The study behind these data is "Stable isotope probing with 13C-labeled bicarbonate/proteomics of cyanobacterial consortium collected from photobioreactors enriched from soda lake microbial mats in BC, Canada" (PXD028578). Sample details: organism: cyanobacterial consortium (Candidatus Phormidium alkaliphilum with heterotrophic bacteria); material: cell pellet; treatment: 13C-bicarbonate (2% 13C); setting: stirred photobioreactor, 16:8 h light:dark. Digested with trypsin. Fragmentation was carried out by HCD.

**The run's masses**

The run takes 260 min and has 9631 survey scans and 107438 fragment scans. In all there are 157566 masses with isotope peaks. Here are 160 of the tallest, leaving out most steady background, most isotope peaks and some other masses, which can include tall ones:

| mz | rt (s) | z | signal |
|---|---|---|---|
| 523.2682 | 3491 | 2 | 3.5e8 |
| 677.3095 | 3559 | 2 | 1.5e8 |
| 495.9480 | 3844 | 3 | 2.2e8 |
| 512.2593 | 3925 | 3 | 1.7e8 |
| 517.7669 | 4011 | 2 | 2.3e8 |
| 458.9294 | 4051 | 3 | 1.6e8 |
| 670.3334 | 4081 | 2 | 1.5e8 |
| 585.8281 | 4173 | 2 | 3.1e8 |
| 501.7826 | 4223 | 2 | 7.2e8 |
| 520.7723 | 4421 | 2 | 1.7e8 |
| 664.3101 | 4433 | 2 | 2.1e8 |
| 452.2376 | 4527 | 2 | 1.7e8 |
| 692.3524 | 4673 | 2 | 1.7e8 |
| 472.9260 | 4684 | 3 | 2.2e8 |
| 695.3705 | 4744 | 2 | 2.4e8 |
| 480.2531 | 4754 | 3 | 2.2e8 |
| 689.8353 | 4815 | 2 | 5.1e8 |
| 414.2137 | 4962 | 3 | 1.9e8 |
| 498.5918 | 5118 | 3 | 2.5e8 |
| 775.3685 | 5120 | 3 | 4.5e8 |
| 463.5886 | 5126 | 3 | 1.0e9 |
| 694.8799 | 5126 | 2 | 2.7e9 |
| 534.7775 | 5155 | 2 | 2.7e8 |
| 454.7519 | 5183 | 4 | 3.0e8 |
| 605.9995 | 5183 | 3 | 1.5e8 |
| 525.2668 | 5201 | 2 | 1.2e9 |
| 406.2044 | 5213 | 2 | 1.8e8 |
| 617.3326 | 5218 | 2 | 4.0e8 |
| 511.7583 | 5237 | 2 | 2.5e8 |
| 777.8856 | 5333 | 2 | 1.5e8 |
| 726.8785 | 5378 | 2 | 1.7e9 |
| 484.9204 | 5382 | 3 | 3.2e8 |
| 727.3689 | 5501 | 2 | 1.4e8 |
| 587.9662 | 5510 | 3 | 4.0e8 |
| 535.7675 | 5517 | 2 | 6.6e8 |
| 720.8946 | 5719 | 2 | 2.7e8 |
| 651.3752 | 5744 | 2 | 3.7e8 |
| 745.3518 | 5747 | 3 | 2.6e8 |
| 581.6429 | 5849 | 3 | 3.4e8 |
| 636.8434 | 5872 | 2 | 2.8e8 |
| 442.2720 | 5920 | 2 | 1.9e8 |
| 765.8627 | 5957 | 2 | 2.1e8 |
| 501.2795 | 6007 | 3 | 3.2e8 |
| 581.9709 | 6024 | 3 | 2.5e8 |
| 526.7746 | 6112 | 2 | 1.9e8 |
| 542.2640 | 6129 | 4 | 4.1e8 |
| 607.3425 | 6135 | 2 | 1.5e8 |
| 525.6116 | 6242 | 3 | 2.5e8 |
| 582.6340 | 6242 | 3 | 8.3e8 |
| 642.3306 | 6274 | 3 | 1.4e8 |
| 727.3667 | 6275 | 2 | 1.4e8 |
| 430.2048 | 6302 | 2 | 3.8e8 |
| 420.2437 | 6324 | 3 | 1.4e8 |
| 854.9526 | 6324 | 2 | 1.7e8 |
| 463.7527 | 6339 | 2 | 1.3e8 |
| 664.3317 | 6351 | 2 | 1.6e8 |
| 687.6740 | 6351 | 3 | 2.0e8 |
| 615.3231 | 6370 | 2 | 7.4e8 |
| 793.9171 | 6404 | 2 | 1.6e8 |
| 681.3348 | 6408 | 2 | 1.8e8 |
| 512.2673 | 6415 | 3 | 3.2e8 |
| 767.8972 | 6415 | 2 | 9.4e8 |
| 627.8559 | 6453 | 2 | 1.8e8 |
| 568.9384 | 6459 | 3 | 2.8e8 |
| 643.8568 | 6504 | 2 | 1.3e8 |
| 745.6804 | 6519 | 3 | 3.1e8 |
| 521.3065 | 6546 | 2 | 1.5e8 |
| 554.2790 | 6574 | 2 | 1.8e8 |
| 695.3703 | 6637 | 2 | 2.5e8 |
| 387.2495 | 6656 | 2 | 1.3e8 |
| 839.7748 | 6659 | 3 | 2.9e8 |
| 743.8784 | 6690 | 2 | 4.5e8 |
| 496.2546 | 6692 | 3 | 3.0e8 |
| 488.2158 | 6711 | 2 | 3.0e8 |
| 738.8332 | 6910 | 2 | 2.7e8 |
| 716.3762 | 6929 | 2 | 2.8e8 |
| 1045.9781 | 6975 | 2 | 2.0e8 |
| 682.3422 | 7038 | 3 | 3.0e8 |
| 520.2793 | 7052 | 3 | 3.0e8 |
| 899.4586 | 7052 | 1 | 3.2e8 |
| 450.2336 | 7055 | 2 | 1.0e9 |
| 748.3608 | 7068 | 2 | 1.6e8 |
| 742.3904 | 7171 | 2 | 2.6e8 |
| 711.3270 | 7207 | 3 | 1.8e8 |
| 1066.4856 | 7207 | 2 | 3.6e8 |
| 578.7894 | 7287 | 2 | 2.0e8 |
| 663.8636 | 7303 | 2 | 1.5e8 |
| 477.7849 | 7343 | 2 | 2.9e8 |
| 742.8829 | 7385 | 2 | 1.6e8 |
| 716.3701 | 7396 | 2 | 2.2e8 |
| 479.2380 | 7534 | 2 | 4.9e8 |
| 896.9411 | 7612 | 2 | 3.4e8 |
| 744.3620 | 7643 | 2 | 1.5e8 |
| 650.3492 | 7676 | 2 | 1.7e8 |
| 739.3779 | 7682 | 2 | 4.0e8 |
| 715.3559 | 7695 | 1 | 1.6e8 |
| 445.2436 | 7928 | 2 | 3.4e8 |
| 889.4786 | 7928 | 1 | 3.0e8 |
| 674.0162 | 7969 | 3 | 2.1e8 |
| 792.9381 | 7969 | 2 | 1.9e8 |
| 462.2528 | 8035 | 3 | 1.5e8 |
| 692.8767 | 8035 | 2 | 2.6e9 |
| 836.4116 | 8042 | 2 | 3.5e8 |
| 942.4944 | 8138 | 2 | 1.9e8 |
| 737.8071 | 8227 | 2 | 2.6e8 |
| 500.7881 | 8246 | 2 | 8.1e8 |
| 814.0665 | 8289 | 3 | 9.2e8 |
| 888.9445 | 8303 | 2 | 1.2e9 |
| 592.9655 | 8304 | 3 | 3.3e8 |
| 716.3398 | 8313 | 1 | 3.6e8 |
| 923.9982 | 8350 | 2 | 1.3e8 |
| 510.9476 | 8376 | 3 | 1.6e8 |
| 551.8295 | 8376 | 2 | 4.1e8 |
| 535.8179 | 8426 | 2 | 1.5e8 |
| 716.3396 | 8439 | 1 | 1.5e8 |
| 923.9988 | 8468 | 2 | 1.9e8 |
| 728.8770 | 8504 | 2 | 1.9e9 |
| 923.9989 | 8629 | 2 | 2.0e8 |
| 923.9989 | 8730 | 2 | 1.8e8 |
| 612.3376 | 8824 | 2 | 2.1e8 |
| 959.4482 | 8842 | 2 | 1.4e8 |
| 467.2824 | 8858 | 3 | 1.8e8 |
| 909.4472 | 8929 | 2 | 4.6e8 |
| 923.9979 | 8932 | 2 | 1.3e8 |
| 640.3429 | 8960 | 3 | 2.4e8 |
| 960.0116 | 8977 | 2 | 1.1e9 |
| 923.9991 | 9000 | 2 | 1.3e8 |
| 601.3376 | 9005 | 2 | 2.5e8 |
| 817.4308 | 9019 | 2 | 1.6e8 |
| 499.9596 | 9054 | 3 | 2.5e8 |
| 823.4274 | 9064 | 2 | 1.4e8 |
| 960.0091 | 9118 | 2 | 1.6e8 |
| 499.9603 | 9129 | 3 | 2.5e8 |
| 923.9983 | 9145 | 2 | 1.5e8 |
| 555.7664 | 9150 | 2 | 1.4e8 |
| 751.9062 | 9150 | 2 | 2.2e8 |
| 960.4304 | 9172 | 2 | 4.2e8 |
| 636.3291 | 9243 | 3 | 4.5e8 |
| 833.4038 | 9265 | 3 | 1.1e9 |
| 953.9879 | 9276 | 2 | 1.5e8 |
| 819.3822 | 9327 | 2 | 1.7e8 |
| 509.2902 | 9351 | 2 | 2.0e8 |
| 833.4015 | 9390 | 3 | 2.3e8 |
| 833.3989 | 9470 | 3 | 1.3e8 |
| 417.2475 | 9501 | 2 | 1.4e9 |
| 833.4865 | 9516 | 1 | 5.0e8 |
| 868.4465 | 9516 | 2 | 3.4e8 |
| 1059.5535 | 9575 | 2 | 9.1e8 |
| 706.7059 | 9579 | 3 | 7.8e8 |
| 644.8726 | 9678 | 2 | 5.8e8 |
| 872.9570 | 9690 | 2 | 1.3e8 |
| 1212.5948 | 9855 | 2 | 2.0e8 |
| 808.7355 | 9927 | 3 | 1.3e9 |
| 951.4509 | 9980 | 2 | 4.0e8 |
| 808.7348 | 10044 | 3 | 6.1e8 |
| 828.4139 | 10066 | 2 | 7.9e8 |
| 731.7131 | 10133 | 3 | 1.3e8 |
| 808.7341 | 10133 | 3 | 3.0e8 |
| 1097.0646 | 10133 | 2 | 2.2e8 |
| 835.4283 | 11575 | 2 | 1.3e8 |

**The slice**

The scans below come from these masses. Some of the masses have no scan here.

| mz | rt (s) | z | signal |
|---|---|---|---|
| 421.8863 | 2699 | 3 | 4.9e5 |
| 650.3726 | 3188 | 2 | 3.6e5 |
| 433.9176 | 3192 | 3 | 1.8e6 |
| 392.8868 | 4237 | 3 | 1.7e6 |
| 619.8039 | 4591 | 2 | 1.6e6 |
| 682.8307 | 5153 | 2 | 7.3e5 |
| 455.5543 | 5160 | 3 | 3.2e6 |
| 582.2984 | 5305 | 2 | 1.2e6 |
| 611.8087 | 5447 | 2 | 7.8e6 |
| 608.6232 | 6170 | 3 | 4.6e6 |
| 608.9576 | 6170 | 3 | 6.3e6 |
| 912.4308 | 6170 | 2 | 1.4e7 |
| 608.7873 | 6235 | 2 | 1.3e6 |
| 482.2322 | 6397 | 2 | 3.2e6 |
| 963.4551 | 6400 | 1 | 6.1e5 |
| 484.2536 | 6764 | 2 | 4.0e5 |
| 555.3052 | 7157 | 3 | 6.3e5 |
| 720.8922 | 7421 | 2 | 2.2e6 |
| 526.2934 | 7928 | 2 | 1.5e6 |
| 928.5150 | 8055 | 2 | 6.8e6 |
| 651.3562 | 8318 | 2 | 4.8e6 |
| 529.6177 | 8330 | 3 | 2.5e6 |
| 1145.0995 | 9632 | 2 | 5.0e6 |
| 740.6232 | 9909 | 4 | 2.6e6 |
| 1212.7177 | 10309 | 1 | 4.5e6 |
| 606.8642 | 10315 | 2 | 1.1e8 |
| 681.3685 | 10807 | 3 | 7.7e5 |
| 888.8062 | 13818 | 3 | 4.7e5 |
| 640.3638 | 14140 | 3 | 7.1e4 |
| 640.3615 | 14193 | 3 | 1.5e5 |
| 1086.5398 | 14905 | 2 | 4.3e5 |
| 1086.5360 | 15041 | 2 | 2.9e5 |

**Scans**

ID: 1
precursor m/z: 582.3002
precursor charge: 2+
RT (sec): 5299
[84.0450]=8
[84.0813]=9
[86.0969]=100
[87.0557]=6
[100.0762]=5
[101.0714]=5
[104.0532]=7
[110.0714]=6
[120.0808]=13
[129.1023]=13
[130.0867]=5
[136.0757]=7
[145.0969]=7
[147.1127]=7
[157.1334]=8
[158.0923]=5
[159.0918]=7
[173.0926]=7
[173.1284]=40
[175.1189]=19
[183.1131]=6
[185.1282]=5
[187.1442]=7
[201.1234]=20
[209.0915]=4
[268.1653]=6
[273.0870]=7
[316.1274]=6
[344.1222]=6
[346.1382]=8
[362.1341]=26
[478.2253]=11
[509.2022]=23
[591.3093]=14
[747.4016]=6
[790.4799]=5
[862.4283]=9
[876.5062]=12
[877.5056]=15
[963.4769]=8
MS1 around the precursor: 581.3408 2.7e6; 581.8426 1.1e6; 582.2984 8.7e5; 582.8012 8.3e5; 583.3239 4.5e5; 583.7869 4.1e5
Best match: SLTN(deam)GVISTDR [confident, 99%]
Fragment annotation:
175.1189 → y1
478.2253 → y4
591.3093 → y5
747.4016 → y7
862.4283 → y8
963.4769 → y9
201.1234 → b2
158.0923 → y1-NH3
183.1131 → b2-H2O
173.1284 → a2
86.0969 → immonium L/I

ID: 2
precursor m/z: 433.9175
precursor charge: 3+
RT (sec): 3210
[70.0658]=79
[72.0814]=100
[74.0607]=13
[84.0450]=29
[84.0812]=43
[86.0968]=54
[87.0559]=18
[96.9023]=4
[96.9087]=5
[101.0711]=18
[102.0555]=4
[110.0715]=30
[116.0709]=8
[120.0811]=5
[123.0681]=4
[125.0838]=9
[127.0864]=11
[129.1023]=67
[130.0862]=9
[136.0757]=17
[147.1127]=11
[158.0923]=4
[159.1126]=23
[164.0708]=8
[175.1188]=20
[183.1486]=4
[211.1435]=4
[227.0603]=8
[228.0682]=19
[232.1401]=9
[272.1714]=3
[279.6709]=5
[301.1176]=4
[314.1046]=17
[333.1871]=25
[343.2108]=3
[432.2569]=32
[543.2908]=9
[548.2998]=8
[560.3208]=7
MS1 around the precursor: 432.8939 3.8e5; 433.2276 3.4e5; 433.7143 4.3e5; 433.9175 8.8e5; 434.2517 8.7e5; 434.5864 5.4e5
Best match: KPLSTNVQVTGR [probable, 90%]
Fragment annotation:
175.1188 → y1
232.1401 → y2
333.1871 → y3
432.2569 → y4
560.3208 → y5
158.0923 → y1-NH3
543.2908 → y5-NH3
183.1486 → internal PL-CO
211.1435 → internal PL
70.0658 → immonium P
72.0814 → immonium V
74.0607 → immonium T
84.0450 → immonium Q-NH3
84.0812 → immonium K-NH3
86.0968 → immonium L/I
87.0559 → immonium N
101.0711 → immonium Q

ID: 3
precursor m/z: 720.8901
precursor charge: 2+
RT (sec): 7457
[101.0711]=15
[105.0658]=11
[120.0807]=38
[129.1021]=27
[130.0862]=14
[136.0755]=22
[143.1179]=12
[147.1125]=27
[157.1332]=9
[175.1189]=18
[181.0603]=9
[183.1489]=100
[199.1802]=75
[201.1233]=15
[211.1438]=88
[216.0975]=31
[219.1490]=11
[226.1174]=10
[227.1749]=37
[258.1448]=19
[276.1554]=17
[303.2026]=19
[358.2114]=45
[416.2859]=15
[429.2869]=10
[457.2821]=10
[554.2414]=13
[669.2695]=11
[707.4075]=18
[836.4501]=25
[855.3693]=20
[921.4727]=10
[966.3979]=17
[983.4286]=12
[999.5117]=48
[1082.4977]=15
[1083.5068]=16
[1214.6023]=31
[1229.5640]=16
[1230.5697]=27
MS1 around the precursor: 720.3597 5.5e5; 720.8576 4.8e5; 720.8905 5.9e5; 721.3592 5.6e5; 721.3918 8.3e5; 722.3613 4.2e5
Best match: LLSQYEYQIGVK [confident, 99%]
Fragment annotation:
147.1125 → y1
303.2026 → y3
416.2859 → y4
707.4075 → y6
836.4501 → y7
999.5117 → y8
1214.6023 → y10
227.1749 → b2
129.1021 → y1-H2O
130.0862 → y1-NH3
199.1802 → a2
101.0711 → immonium Q
136.0755 → immonium Y

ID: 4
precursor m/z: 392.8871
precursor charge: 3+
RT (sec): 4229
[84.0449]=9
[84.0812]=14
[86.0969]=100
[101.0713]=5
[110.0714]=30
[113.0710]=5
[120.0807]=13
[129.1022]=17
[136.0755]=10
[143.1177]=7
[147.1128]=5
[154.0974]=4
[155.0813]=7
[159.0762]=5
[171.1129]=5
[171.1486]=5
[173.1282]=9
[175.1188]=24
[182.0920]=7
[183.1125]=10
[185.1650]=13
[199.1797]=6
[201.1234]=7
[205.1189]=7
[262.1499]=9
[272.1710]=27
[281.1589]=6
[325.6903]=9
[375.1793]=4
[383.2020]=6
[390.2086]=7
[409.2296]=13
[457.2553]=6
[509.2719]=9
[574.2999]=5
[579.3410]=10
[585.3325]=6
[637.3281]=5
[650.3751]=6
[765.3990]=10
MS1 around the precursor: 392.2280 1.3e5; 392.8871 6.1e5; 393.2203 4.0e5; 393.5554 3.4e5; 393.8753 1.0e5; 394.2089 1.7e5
Best match: QAVIDAGLHPR [confident, 99%]
Fragment annotation:
175.1188 → y1
272.1710 → y2
409.2296 → y3
205.1189 → y3++
579.3410 → y5
650.3751 → y6
325.6903 → y6++
765.3990 → y7
383.2020 → y7++
182.0920 → b2-H2O
281.1589 → b3-H2O
509.2719 → b5-H2O
637.3281 → b7-H2O
101.0713 → a1
143.1177 → internal AV-CO
171.1129 → internal AV
84.0449 → immonium Q-NH3
86.0969 → immonium L/I
110.0714 → immonium H

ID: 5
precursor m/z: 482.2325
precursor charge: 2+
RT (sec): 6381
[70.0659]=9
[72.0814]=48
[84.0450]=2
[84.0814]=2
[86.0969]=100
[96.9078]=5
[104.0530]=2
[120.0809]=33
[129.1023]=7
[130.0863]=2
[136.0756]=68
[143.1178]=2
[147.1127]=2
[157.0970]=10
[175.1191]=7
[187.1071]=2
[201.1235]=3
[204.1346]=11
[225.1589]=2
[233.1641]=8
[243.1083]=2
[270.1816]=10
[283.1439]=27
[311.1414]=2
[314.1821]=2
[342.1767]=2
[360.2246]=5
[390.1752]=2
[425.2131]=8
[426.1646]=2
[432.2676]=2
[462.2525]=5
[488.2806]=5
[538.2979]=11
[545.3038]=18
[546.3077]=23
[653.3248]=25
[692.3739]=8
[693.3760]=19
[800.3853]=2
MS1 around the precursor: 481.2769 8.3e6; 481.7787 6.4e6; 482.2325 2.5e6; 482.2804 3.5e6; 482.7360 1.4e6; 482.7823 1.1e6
Best match: YFDIYSR [confident, 99%]
Fragment annotation:
175.1191 → y1
425.2131 → y3
538.2979 → y4
653.3248 → y5
800.3853 → y6
311.1414 → b2
426.1646 → b3
283.1439 → a2
86.0969 → immonium L/I
120.0809 → immonium F
136.0756 → immonium Y
Probably co-isolated: VGLFGGAGVGK (2+), giving y1 147.1127, b2 157.0970, y2 204.1346, b3 270.1816, y4 360.2246, y6 488.2806, y7 545.3038, y8 692.3739

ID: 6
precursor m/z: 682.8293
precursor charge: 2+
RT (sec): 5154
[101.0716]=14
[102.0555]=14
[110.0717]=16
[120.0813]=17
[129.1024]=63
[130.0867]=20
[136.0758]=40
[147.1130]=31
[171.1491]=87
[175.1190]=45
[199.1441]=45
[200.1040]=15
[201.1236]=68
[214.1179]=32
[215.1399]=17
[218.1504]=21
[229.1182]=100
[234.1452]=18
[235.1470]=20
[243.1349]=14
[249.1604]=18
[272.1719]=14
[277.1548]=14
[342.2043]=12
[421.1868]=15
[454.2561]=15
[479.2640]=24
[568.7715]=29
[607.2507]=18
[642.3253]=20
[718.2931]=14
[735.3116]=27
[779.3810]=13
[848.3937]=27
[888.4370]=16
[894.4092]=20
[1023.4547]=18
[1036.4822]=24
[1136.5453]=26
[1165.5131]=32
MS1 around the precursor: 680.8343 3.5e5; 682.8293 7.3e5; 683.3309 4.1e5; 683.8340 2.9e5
Best match: VELEDHYFNAK [confident, 99%]
Fragment annotation:
147.1130 → y1
218.1504 → y2
479.2640 → y4
642.3253 → y5
779.3810 → y6
894.4092 → y7
1023.4547 → y8
1136.5453 → y9
568.7715 → y9++
229.1182 → b2
342.2043 → b3
129.1024 → y1-H2O
130.0867 → y1-NH3
201.1236 → a2
215.1399 → internal EL-CO
243.1349 → internal EL
102.0555 → immonium E
110.0717 → immonium H
120.0813 → immonium F
136.0758 → immonium Y

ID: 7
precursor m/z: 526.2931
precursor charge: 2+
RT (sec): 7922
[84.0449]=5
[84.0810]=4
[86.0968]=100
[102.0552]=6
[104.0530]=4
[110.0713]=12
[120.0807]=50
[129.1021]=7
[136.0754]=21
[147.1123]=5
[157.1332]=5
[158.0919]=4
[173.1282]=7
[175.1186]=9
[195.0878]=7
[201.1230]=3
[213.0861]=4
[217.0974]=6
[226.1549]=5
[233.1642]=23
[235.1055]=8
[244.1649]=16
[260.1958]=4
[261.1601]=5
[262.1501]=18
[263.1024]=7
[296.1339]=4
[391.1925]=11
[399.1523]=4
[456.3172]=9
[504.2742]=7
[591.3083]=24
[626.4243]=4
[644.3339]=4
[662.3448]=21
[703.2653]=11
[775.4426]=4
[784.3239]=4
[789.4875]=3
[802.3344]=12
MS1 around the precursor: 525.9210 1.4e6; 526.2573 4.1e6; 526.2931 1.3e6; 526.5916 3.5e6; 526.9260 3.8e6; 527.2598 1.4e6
Best match: FDYGIPVIK [confident, 99%]
Fragment annotation:
147.1123 → y1
260.1958 → y2
456.3172 → y4
626.4243 → y6
789.4875 → y7
263.1024 → b2
129.1021 → y1-H2O
235.1055 → a2
84.0810 → immonium K-NH3
86.0968 → immonium L/I
120.0807 → immonium F
136.0754 → immonium Y
Probably co-isolated: GHTYEDVLASIESR (3+), giving y1 175.1186, b2 195.0878, y2 262.1501, b3 296.1339, y3 391.1925, y4 504.2742, y5 591.3083, y6 662.3448, b6 703.2653, b7 802.3344

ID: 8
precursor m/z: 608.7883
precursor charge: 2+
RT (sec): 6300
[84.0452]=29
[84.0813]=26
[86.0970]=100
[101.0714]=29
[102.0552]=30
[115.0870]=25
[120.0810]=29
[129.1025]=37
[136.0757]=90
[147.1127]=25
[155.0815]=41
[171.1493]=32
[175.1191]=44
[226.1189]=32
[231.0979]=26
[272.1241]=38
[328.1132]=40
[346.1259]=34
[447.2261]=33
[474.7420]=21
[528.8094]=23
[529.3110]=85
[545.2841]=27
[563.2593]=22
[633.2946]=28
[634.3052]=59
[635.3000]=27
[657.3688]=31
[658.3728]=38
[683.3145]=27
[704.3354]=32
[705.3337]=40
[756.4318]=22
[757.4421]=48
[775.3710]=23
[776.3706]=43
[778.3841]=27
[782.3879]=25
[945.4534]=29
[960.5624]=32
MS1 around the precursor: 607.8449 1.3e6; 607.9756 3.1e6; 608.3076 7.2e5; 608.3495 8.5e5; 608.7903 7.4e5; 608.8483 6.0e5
Best match: DGVYVQMNYK [probable, 90%]
Fragment annotation:
147.1127 → y1
683.3145 → y5
782.3879 → y6
945.4534 → y7
272.1241 → b3
129.1025 → y1-H2O
84.0452 → immonium Q-NH3
84.0813 → immonium K-NH3
101.0714 → immonium Q
136.0757 → immonium Y

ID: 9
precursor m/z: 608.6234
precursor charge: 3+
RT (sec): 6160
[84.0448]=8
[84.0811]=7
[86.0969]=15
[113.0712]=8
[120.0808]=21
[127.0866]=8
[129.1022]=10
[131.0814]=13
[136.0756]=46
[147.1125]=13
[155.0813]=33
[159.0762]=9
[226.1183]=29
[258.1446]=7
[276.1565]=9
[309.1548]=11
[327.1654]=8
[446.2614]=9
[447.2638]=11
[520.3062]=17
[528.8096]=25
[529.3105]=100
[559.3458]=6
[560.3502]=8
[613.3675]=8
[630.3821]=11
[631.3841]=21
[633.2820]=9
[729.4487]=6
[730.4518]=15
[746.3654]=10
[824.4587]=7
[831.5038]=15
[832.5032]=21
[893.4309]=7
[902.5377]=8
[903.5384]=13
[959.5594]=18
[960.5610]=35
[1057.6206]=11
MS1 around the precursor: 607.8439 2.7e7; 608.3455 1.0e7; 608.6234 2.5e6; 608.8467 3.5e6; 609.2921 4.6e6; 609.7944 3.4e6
Best match: QQQPSQAYFLDNDAAK [probable, 90%]
Fragment annotation:
147.1125 → y1
633.2820 → y6
746.3654 → y7
893.4309 → y8
129.1022 → y1-H2O
84.0448 → immonium Q-NH3
84.0811 → immonium K-NH3
86.0969 → immonium L/I
120.0808 → immonium F
136.0756 → immonium Y

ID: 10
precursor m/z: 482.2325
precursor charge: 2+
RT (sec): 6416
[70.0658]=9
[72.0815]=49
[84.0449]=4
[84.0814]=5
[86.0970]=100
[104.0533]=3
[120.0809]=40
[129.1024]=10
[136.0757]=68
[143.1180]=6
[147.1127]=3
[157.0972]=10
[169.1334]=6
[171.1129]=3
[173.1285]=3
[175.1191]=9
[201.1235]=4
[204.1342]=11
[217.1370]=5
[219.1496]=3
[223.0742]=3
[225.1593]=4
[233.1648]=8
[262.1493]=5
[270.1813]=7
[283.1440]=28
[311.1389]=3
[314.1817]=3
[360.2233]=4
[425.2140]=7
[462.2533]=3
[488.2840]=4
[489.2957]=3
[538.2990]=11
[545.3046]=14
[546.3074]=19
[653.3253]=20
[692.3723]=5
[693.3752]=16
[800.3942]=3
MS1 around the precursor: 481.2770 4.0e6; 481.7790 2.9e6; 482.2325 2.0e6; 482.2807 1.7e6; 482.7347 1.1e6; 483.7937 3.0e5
The same precursor as scan 5. The peaks in common include scan 5's b2, y1, y3, y4, y5 and y6.
Best match: YFDIYSR [confident, 99%]
Fragment annotation:
175.1191 → y1
262.1493 → y2
425.2140 → y3
538.2990 → y4
653.3253 → y5
800.3942 → y6
311.1389 → b2
283.1440 → a2
86.0970 → immonium L/I
120.0809 → immonium F
136.0757 → immonium Y
Probably co-isolated: VGLFGGAGVGK (2+), giving y1 147.1127, b2 157.0972, y2 204.1342, b3 270.1813, y4 360.2233, y6 488.2840, y7 545.3046, y8 692.3723

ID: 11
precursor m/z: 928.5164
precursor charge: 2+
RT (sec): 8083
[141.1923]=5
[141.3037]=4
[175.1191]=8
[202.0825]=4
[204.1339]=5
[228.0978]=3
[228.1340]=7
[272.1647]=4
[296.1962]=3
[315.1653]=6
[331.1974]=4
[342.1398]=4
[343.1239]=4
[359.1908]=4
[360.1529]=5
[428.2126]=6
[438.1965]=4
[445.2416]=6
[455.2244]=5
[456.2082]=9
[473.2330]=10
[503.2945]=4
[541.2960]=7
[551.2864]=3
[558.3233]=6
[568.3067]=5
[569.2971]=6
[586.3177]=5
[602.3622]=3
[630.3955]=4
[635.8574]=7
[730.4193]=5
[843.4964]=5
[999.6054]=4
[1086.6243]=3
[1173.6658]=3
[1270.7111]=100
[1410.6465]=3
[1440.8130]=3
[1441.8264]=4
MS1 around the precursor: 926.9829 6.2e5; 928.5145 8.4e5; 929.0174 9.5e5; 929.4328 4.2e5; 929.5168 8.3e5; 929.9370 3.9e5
Best match: INSTGIPSSGVIQVNTIR [confident, 99%]
Fragment annotation:
175.1191 → y1
503.2945 → y4
602.3622 → y5
730.4193 → y6
843.4964 → y7
1086.6243 → y10
1173.6658 → y11
1270.7111 → y12
635.8574 → y12++
1440.8130 → y14
228.1340 → b2
315.1653 → b3
473.2330 → b5
586.3177 → b6
455.2244 → b5-H2O
456.2082 → b5-NH3
568.3067 → b6-H2O
569.2971 → b6-NH3
445.2416 → a5
558.3233 → a6
202.0825 → internal NS
359.1908 → internal STGI
360.1529 → internal NSTG
428.2126 → internal PSSGV
541.2960 → internal PSSGVI
1441.8264 → y14 13C

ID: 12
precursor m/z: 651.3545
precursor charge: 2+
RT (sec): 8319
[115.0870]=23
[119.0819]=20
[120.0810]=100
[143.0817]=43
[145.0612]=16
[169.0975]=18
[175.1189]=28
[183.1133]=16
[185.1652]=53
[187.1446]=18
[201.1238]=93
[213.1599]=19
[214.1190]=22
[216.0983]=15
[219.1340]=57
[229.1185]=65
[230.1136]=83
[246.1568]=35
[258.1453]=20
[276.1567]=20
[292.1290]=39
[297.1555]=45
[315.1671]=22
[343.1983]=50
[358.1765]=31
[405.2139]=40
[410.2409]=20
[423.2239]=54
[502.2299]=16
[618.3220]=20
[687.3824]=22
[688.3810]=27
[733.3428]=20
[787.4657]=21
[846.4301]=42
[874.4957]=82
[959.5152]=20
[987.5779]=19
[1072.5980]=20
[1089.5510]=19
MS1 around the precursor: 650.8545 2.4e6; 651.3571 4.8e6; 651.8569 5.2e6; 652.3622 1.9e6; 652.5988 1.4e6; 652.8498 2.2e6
Best match: TQLILDIGSDAR [confident, 99%]
Fragment annotation:
175.1189 → y1
246.1568 → y2
618.3220 → y6
733.3428 → y7
846.4301 → y8
959.5152 → y9
1072.5980 → y10
230.1136 → b2
343.1983 → b3
258.1453 → internal IGS
Probably co-isolated: AAATISANAATIVK (2+), giving b2 143.0817, b3 214.1190, b4 315.1671, y8 787.4657, y9 874.4957, y10 987.5779

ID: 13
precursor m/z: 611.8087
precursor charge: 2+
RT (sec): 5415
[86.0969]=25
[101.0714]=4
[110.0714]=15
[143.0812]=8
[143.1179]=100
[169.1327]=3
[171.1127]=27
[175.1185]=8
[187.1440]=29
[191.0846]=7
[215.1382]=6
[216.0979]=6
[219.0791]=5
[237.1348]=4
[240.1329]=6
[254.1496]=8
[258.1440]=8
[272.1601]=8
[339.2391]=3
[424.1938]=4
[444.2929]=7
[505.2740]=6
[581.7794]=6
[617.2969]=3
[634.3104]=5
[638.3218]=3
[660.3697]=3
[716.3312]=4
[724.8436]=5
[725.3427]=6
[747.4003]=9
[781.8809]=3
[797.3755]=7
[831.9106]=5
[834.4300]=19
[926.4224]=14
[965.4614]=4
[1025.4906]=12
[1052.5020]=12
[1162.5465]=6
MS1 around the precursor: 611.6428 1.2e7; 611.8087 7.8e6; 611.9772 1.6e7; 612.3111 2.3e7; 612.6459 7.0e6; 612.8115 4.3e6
Best match: AVSMSSTDGLVR [confident, 99%]
Fragment annotation:
175.1185 → y1
444.2929 → y4
660.3697 → y6
747.4003 → y7
834.4300 → y8
965.4614 → y9
1052.5020 → y10
171.1127 → b2
258.1440 → b3
240.1329 → b3-H2O
143.1179 → a2
191.0846 → internal SM-CO
219.0791 → internal SM
86.0969 → immonium L/I

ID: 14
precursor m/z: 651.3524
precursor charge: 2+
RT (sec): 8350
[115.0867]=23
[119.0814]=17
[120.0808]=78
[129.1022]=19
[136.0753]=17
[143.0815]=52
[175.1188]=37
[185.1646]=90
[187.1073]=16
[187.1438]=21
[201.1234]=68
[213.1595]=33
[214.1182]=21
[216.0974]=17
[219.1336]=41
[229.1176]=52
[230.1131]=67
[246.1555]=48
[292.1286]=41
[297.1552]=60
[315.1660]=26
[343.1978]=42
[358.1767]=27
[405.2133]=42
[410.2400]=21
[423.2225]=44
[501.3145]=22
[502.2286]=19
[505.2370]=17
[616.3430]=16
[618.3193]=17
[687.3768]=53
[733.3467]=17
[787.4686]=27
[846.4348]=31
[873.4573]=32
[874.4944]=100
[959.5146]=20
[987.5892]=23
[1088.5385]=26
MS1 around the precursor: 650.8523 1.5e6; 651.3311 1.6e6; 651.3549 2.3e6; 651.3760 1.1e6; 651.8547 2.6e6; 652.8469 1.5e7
The same precursor as scan 12. Shared peaks include that scan's b2, b3, y1, y2, y6, y7, y8 and y9.
Best match: TQLILDIGSDAR [probable, 90%]
Fragment annotation:
175.1188 → y1
246.1555 → y2
505.2370 → y5
618.3193 → y6
733.3467 → y7
846.4348 → y8
959.5146 → y9
230.1131 → b2
343.1978 → b3
Probably co-isolated: AAATISANAATIVK (2+), giving b2 143.0815, b3 214.1182, b4 315.1660, y8 787.4686, y9 874.4944, y10 987.5892

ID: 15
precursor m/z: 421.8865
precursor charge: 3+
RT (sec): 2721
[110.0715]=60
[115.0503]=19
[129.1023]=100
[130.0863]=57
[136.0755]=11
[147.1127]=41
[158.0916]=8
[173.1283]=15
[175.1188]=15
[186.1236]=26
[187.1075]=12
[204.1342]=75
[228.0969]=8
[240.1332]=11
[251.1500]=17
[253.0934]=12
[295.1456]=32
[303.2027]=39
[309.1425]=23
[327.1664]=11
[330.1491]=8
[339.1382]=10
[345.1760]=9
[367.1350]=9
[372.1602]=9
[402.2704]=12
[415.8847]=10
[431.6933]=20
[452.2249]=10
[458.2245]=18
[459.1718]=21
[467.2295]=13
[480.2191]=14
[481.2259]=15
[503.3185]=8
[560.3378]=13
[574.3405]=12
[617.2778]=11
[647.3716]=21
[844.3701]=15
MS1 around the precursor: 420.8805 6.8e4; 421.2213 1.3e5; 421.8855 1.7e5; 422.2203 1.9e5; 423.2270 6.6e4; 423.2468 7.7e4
Best match: GGDHLHSGTVVGK [confident, 99%]
Fragment annotation:
147.1127 → y1
204.1342 → y2
303.2027 → y3
402.2704 → y4
503.3185 → y5
560.3378 → y6
647.3716 → y7
115.0503 → b2
367.1350 → b4
480.2191 → b5
617.2778 → b6
309.1425 → b6++
431.6933 → b9++
481.2259 → b10++
129.1023 → y1-H2O
130.0863 → y1-NH3
186.1236 → y2-H2O
187.1075 → y2-NH3
372.1602 → b8-H2O++
844.3701 → b9-H2O
339.1382 → a4
452.2249 → a5
415.8847 → precursor-H2O+++
251.1500 → internal HL
253.0934 → internal DH
345.1760 → internal SGTV
110.0715 → immonium H

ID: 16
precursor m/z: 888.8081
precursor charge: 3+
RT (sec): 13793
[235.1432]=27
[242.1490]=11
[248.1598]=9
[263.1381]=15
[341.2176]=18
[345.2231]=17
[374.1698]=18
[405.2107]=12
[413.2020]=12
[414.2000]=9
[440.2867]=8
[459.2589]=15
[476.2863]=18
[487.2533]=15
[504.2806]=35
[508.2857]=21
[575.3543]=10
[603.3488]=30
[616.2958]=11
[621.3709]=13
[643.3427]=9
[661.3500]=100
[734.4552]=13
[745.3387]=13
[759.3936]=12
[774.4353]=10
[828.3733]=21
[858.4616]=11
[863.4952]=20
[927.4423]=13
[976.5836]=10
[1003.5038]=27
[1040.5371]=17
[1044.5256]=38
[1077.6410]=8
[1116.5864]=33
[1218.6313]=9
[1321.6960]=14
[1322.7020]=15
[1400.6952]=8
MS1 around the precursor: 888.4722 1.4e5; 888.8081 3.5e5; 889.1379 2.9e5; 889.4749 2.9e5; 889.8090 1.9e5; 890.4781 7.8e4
Best match: RFQPVMVGEPTVDETIEILYGLR with an M+2 precursor [confident, 98%]
Fragment annotation:
345.2231 → y3
508.2857 → y4
621.3709 → y5
734.4552 → y6
863.4952 → y7
976.5836 → y8
1321.6960 → y11
661.3500 → y11++
759.3936 → b6
858.4616 → b7
1044.5256 → b9
413.2020 → internal PTVD
1322.7020 → y11 13C

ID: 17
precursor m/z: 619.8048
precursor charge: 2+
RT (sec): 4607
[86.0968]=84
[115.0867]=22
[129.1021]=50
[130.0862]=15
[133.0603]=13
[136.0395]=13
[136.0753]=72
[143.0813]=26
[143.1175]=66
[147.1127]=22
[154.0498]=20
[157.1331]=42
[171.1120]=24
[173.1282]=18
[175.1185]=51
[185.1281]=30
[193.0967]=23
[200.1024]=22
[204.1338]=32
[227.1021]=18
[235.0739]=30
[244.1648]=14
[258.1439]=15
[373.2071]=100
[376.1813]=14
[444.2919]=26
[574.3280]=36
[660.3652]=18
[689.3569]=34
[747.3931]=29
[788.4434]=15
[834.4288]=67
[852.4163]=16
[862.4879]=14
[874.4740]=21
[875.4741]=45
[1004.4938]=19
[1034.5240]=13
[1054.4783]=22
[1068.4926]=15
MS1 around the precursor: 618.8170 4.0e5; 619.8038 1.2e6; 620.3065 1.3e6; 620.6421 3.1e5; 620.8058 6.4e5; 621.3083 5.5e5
Relative to scan 13, the neutral mass is about 15.99 Da heavier. Shared peaks include that scan's b2, b3, y1, y4, y6, y7 and y8. Moved by the same mass: scan 13's y10 to 1068.4926.
Best match: AVSM(ox)SSTDGLVR [confident, 99%]
Fragment annotation:
175.1185 → y1
444.2919 → y4
660.3652 → y6
747.3931 → y7
834.4288 → y8
1068.4926 → y10
171.1120 → b2
258.1439 → b3
1004.4938 → y10-CH4SO
143.1175 → a2
86.0968 → immonium L/I

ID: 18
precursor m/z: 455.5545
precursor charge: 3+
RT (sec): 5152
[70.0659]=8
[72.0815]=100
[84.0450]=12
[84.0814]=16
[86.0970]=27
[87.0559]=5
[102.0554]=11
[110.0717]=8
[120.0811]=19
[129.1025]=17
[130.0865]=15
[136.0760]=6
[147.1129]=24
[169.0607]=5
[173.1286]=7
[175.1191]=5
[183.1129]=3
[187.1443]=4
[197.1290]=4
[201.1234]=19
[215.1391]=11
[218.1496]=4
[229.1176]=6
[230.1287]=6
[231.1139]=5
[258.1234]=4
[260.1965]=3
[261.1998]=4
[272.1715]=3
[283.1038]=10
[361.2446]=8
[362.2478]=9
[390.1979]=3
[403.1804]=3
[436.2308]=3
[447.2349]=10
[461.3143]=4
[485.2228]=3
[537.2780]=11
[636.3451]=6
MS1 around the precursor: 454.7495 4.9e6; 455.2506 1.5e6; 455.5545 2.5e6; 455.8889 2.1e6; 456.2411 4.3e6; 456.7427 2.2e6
Same neutral mass as scan 6, in a different charge state and at about the same time. Shared peaks include scan 6's b2, y1 and y2.
Best match: VELEDHYFNAK [probable, 90%]
Fragment annotation:
147.1129 → y1
218.1496 → y2
390.1979 → y6++
229.1176 → b2
129.1025 → y1-H2O
130.0865 → y1-NH3
201.1234 → a2
72.0815 → immonium V
84.0450 → immonium E-H2O
84.0814 → immonium K-NH3
86.0970 → immonium L/I
87.0559 → immonium N
102.0554 → immonium E
110.0717 → immonium H
120.0811 → immonium F
136.0760 → immonium Y

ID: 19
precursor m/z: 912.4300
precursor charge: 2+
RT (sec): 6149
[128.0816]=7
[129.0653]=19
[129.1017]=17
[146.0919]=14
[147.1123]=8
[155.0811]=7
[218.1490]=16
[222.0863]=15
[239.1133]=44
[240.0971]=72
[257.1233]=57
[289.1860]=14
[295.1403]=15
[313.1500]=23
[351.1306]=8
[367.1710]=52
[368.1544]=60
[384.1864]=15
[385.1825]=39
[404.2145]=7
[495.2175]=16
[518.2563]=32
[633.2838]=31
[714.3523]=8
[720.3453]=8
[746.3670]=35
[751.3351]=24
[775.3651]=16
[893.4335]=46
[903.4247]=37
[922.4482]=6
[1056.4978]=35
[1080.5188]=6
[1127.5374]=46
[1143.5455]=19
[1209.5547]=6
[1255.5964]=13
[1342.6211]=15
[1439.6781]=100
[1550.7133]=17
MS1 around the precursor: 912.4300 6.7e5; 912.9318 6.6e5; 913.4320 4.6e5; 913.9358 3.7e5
The same neutral mass as scan 9, at another charge and at about the same time. The peaks in common include that scan's y1, y6, y7 and y8.
Best match: QQQPSQAYFLDNDAAK [confident, 99%]
Fragment annotation:
147.1123 → y1
218.1490 → y2
289.1860 → y3
404.2145 → y4
518.2563 → y5
633.2838 → y6
746.3670 → y7
893.4335 → y8
1056.4978 → y9
1127.5374 → y10
1255.5964 → y11
1342.6211 → y12
1439.6781 → y13
720.3453 → y13++
257.1233 → b2
385.1825 → b3
129.1017 → y1-H2O
1550.7133 → y14-NH3
775.3651 → y14-H2O++
239.1133 → b2-H2O
240.0971 → b2-NH3
367.1710 → b3-H2O
368.1544 → b3-NH3
751.3351 → b7-NH3
903.4247 → precursor-H2O++
295.1403 → internal QPS-H2O
313.1500 → internal QPS
384.1864 → internal PSQA

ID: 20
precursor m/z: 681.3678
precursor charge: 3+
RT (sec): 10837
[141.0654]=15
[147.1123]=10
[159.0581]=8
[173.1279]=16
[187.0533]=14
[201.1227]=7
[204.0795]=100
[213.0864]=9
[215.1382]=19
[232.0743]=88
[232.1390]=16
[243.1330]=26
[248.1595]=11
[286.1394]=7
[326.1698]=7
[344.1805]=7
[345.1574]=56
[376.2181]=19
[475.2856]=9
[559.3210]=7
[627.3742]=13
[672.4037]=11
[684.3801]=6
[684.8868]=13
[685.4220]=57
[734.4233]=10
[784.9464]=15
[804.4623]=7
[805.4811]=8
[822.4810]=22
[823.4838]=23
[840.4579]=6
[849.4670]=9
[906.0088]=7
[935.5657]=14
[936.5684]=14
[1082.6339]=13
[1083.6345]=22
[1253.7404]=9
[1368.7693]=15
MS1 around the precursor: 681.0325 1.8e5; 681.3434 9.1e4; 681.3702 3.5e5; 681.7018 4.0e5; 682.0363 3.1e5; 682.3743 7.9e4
Best match: no reliable match

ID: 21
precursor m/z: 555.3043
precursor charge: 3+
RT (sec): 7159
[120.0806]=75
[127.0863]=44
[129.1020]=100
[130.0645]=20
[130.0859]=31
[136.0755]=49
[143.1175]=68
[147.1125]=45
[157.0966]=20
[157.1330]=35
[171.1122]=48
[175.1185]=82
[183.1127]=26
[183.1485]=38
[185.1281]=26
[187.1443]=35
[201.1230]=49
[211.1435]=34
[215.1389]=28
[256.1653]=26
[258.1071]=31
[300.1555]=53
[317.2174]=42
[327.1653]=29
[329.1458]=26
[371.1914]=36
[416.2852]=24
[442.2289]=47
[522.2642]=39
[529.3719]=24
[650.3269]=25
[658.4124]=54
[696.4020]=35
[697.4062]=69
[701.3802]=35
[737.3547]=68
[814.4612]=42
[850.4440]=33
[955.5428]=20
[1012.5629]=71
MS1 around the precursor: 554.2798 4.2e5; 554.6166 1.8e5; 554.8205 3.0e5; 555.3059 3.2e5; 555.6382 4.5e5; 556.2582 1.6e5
Best match: KQTETLLLSQAFER [probable, 90%]
Fragment annotation:
175.1185 → y1
522.2642 → y4
650.3269 → y5
737.3547 → y6
850.4440 → y7
701.3802 → b6
814.4612 → b7
120.0806 → b2-H2O++

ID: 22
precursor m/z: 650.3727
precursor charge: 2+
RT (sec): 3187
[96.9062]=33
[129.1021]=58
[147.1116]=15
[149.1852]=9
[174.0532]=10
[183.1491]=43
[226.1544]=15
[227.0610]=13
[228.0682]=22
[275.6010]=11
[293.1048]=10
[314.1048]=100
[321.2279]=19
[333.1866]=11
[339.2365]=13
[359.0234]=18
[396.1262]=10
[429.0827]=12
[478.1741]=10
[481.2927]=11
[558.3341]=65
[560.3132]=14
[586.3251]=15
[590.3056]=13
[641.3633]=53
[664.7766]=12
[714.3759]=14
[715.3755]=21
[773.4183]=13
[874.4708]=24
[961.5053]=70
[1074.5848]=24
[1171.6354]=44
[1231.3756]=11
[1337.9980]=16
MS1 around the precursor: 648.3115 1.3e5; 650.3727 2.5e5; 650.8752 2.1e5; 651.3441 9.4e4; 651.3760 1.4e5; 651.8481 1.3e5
Best match: KPLSTNVQVTGR [confident, 99%]
Fragment annotation:
333.1866 → y3
560.3132 → y5
773.4183 → y7
874.4708 → y8
961.5053 → y9
1074.5848 → y10
1171.6354 → y11
586.3251 → y11++
226.1544 → b2
339.2365 → b3
641.3633 → b6
321.2279 → b3-H2O

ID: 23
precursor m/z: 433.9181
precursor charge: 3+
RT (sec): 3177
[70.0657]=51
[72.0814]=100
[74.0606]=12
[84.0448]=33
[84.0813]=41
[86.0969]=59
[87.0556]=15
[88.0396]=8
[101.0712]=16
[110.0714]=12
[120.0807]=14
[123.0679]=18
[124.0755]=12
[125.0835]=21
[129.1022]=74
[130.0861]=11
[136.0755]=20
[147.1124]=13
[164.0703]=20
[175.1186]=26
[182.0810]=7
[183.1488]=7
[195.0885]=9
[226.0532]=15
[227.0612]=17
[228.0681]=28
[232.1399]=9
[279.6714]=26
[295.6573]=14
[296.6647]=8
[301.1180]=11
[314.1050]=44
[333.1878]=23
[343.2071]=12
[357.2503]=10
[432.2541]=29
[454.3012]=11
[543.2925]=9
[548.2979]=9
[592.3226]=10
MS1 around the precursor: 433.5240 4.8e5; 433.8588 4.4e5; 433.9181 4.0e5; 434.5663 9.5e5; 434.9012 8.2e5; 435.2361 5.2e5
Same precursor as scan 2. Shared peaks include that scan's y1, y2, y3 and y4.
Best match: KPLSTNVQVTGR [probable, 90%]
Fragment annotation:
175.1186 → y1
232.1399 → y2
333.1878 → y3
432.2541 → y4
543.2925 → y5-NH3
70.0657 → immonium P
72.0814 → immonium V
74.0606 → immonium T
84.0448 → immonium Q-NH3
84.0813 → immonium K-NH3
86.0969 → immonium L/I
87.0556 → immonium N
101.0712 → immonium Q

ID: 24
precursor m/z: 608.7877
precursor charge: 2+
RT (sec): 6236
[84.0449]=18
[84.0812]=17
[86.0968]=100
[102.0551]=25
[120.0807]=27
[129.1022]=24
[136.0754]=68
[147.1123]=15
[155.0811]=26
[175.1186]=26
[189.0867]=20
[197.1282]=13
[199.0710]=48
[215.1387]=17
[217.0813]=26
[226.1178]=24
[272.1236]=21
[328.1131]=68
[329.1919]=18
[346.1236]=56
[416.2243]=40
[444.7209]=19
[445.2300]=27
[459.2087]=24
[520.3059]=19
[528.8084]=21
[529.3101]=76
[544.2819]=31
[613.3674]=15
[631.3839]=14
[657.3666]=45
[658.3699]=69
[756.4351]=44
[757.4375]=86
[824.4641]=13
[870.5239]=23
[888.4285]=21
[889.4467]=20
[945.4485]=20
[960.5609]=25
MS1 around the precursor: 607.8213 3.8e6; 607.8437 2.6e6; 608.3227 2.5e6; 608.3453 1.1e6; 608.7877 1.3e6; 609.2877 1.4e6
Same precursor as scan 8. Recurring here: scan 8's b3, y1 and y7.
Best match: DGVYVQMNYK [possible, 60%] / something else [possible, 40%]
Fragment annotation:
147.1123 → y1
945.4485 → y7
272.1236 → b3
129.1022 → y1-H2O
84.0449 → immonium Q-NH3
84.0812 → immonium K-NH3
136.0754 → immonium Y

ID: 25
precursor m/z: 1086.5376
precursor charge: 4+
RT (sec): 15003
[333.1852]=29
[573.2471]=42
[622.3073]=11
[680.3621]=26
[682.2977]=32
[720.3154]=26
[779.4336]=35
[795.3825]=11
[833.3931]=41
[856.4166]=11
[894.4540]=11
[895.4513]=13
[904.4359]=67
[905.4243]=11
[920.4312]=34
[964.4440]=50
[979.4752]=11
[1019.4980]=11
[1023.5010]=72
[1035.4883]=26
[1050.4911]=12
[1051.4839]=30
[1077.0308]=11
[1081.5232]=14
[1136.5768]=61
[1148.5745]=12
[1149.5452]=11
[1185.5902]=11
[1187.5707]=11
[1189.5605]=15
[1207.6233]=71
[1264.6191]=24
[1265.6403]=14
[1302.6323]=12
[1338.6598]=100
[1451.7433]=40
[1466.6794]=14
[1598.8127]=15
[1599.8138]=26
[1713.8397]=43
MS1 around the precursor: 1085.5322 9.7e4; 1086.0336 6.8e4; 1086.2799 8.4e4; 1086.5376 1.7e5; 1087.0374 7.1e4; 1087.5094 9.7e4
Best match: DAILELMKAVDDYIDTPEREVDKPFLMAVEDVFSITGR with an M+2 precursor [possible, 60%] / something else [possible, 40%]
Fragment annotation:
333.1852 → y3
680.3621 → y6
779.4336 → y7
894.4540 → y8
1023.5010 → y9
1077.0308 → y19++
1081.5232 → precursor-H2O++++
895.4513 → y8 13C

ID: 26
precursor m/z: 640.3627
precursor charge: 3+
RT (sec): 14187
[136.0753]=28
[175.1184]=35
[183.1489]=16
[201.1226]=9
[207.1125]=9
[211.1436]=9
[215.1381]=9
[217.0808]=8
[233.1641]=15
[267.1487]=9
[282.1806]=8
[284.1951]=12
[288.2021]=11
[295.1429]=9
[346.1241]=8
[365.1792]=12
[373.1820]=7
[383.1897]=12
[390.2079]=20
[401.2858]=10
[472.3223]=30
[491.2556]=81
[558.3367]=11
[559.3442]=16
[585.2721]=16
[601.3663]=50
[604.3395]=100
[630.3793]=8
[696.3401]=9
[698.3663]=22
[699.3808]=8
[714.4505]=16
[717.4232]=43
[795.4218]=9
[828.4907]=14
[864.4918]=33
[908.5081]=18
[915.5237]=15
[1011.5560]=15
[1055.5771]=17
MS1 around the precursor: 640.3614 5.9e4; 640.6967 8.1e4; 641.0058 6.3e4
Best match: no confident match

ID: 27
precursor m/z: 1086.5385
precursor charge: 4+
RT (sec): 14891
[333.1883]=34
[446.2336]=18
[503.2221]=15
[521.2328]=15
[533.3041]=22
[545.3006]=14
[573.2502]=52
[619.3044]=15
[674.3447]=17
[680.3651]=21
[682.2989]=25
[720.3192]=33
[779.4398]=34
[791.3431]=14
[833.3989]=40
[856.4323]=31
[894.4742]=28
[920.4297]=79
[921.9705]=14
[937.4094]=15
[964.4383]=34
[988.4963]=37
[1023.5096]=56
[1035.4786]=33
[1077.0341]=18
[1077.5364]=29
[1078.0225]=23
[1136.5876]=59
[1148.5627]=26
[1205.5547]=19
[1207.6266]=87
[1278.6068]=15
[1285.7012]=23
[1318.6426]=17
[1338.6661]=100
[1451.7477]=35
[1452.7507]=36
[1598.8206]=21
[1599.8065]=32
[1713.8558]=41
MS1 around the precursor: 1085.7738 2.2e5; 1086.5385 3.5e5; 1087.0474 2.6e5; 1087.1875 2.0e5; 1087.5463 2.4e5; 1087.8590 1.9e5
Best match: DAILELMKAVDDYIDTPEREVDKPFLMAVEDVFSITGR with an M+2 precursor [possible, 60%] / something else [possible, 40%]
Fragment annotation:
333.1883 → y3
533.3041 → y5
680.3651 → y6
779.4398 → y7
894.4742 → y8
1023.5096 → y9

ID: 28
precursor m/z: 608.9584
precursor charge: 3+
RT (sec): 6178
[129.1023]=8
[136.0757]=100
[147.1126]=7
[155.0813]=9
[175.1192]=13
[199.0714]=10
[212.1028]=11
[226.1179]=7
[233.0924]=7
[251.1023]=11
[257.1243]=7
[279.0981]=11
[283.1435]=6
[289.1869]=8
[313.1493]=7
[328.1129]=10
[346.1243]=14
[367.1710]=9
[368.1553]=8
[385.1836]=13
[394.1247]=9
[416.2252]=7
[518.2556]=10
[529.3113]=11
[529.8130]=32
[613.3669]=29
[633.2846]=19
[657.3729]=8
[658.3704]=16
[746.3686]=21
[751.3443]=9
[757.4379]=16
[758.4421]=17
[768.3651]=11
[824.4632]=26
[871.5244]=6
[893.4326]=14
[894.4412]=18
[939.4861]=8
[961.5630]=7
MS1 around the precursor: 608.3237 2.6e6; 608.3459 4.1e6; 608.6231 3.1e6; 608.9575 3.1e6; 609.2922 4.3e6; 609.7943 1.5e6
Best match: QQQPSQAYFLDNDAAK with an M+1 precursor [confident, 99%]
Fragment annotation:
147.1126 → y1
289.1869 → y3
518.2556 → y5
633.2846 → y6
746.3686 → y7
893.4326 → y8
257.1243 → b2
385.1836 → b3
768.3651 → b7
129.1023 → y1-H2O
367.1710 → b3-H2O
368.1553 → b3-NH3
751.3443 → b7-NH3
226.1179 → internal QP
313.1493 → internal QPS
136.0757 → immonium Y
894.4412 → y8 13C

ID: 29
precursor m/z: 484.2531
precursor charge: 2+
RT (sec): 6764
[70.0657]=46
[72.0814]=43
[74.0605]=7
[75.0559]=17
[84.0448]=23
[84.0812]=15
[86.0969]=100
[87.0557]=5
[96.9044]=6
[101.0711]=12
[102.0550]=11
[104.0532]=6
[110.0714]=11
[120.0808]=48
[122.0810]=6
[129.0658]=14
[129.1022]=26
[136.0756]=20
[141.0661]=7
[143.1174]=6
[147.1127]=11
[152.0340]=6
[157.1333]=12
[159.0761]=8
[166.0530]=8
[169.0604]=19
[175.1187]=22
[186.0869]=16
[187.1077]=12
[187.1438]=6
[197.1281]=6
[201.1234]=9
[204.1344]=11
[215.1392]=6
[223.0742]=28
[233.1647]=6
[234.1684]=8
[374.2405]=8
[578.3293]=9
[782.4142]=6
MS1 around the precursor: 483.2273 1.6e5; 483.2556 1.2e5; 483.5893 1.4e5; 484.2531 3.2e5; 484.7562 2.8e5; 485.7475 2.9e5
Best match: GQGFGFGLGK [confident, 99%]
Fragment annotation:
147.1127 → y1
204.1344 → y2
374.2405 → y4
578.3293 → y6
782.4142 → y8
186.0869 → b2
129.1022 → y1-H2O
187.1077 → y2-NH3
169.0604 → b2-NH3
84.0448 → immonium Q-NH3
84.0812 → immonium K-NH3
86.0969 → immonium L/I
101.0711 → immonium Q
120.0808 → immonium F

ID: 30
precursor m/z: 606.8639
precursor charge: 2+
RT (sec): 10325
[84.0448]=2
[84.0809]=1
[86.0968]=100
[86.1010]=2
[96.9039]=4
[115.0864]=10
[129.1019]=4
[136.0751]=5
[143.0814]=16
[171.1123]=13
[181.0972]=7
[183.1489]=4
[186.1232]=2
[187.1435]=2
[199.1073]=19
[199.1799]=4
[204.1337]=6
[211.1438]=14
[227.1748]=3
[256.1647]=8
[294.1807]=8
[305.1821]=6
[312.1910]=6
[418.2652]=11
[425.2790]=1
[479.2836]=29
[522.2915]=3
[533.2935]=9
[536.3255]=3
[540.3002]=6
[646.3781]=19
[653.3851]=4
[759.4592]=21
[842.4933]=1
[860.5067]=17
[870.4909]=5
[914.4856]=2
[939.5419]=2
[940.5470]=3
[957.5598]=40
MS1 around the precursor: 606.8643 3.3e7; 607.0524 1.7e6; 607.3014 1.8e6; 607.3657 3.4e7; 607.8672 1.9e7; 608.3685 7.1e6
Best match: AALPTILDLTGK [confident, 99%]
Fragment annotation:
204.1337 → y2
305.1821 → y3
418.2652 → y4
533.2935 → y5
646.3781 → y6
759.4592 → y7
860.5067 → y8
957.5598 → y9
479.2836 → y9++
143.0814 → b2
256.1647 → b3
129.1019 → y1-H2O
186.1232 → y2-H2O
842.4933 → y8-H2O
939.5419 → y9-H2O
115.0864 → a2
171.1123 → internal PT-CO
181.0972 → internal PT-H2O
183.1489 → internal LP-CO
199.1073 → internal PT
199.1799 → internal IL-CO
211.1438 → internal LP
227.1748 → internal IL
294.1807 → internal LPT-H2O
312.1910 → internal LPT
540.3002 → internal PTILD
653.3851 → internal PTILDL
84.0809 → immonium K-NH3
86.0968 → immonium L/I

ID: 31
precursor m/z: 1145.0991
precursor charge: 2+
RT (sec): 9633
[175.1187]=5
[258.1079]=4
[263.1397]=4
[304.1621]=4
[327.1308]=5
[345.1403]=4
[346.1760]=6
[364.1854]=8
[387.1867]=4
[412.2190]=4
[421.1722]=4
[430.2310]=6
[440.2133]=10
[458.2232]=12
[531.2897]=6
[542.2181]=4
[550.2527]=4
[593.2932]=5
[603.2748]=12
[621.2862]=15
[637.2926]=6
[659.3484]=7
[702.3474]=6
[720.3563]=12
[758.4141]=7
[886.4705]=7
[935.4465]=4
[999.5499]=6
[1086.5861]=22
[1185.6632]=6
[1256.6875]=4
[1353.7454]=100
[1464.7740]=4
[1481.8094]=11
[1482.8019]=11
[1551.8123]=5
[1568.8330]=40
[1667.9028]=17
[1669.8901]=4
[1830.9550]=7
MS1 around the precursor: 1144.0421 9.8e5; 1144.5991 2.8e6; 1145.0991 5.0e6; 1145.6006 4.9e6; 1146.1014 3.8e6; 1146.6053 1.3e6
Best match: AADSLYVSQPAVSLQVQNLER with an M+1 precursor [confident, 99%]
Fragment annotation:
175.1187 → y1
304.1621 → y2
531.2897 → y4
659.3484 → y5
758.4141 → y6
886.4705 → y7
999.5499 → y8
1086.5861 → y9
1185.6632 → y10
1256.6875 → y11
1353.7454 → y12
1481.8094 → y13
1568.8330 → y14
1667.9028 → y15
1830.9550 → y16
258.1079 → b3
345.1403 → b4
458.2232 → b5
621.2862 → b6
720.3563 → b7
935.4465 → b9
1464.7740 → y13-NH3
1551.8123 → y14-NH3
327.1308 → b4-H2O
440.2133 → b5-H2O
603.2748 → b6-H2O
702.3474 → b7-H2O
430.2310 → a5
593.2932 → a6
263.1397 → internal YV
346.1760 → internal SLY-H2O
364.1854 → internal SLY
387.1867 → internal ADSL
412.2190 → internal VSQP
1482.8019 → y13 13C

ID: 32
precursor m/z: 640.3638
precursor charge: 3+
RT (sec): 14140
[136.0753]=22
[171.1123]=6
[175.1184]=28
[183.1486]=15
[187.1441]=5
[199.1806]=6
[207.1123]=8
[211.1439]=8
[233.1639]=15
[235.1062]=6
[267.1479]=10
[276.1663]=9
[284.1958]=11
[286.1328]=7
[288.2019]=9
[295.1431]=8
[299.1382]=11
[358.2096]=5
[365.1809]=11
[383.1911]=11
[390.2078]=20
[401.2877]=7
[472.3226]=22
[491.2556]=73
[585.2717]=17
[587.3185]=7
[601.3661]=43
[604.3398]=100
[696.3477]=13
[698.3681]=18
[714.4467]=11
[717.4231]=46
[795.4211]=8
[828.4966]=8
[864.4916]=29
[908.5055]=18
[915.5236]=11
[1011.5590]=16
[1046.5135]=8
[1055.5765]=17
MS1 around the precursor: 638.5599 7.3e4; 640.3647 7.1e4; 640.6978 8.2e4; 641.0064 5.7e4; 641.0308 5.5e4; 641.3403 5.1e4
Best match: none found

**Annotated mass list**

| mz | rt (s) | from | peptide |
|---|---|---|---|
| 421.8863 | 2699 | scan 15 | GGDHLHSGTVVGK |
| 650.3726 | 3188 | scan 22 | KPLSTNVQVTGR |
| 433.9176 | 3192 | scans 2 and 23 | KPLSTNVQVTGR |
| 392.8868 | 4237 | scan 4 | QAVIDAGLHPR |
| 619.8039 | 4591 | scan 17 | AVSM(ox)SSTDGLVR |
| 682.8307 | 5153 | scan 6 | VELEDHYFNAK |
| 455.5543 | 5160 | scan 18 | VELEDHYFNAK |
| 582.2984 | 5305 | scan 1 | SLTN(deam)GVISTDR |
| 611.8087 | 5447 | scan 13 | AVSMSSTDGLVR |
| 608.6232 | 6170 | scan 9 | QQQPSQAYFLDNDAAK |
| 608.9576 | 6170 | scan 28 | QQQPSQAYFLDNDAAK with an M+1 precursor |
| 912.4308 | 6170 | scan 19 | QQQPSQAYFLDNDAAK |
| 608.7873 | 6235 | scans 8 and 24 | DGVYVQMNYK |
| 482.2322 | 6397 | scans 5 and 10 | YFDIYSR |
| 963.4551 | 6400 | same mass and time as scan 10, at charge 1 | YFDIYSR |
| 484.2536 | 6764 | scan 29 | GQGFGFGLGK |
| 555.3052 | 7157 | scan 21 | KQTETLLLSQAFER |
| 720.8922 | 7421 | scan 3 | LLSQYEYQIGVK |
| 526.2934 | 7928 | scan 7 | FDYGIPVIK |
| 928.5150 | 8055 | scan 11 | INSTGIPSSGVIQVNTIR |
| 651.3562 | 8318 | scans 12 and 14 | TQLILDIGSDAR |
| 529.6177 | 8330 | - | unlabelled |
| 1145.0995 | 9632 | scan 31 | AADSLYVSQPAVSLQVQNLER with an M+1 precursor |
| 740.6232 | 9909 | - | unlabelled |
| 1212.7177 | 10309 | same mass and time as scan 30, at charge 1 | AALPTILDLTGK |
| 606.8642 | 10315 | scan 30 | AALPTILDLTGK |
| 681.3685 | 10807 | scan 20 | unlabelled |
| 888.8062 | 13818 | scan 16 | RFQPVMVGEPTVDETIEILYGLR with an M+2 precursor |
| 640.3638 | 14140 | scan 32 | unlabelled |
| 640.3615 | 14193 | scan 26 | unlabelled |
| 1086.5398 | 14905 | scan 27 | DAILELMKAVDDYIDTPEREVDKPFLMAVEDVFSITGR with an M+2 precursor (uncertain) |
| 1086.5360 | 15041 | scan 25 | DAILELMKAVDDYIDTPEREVDKPFLMAVEDVFSITGR with an M+2 precursor (uncertain) |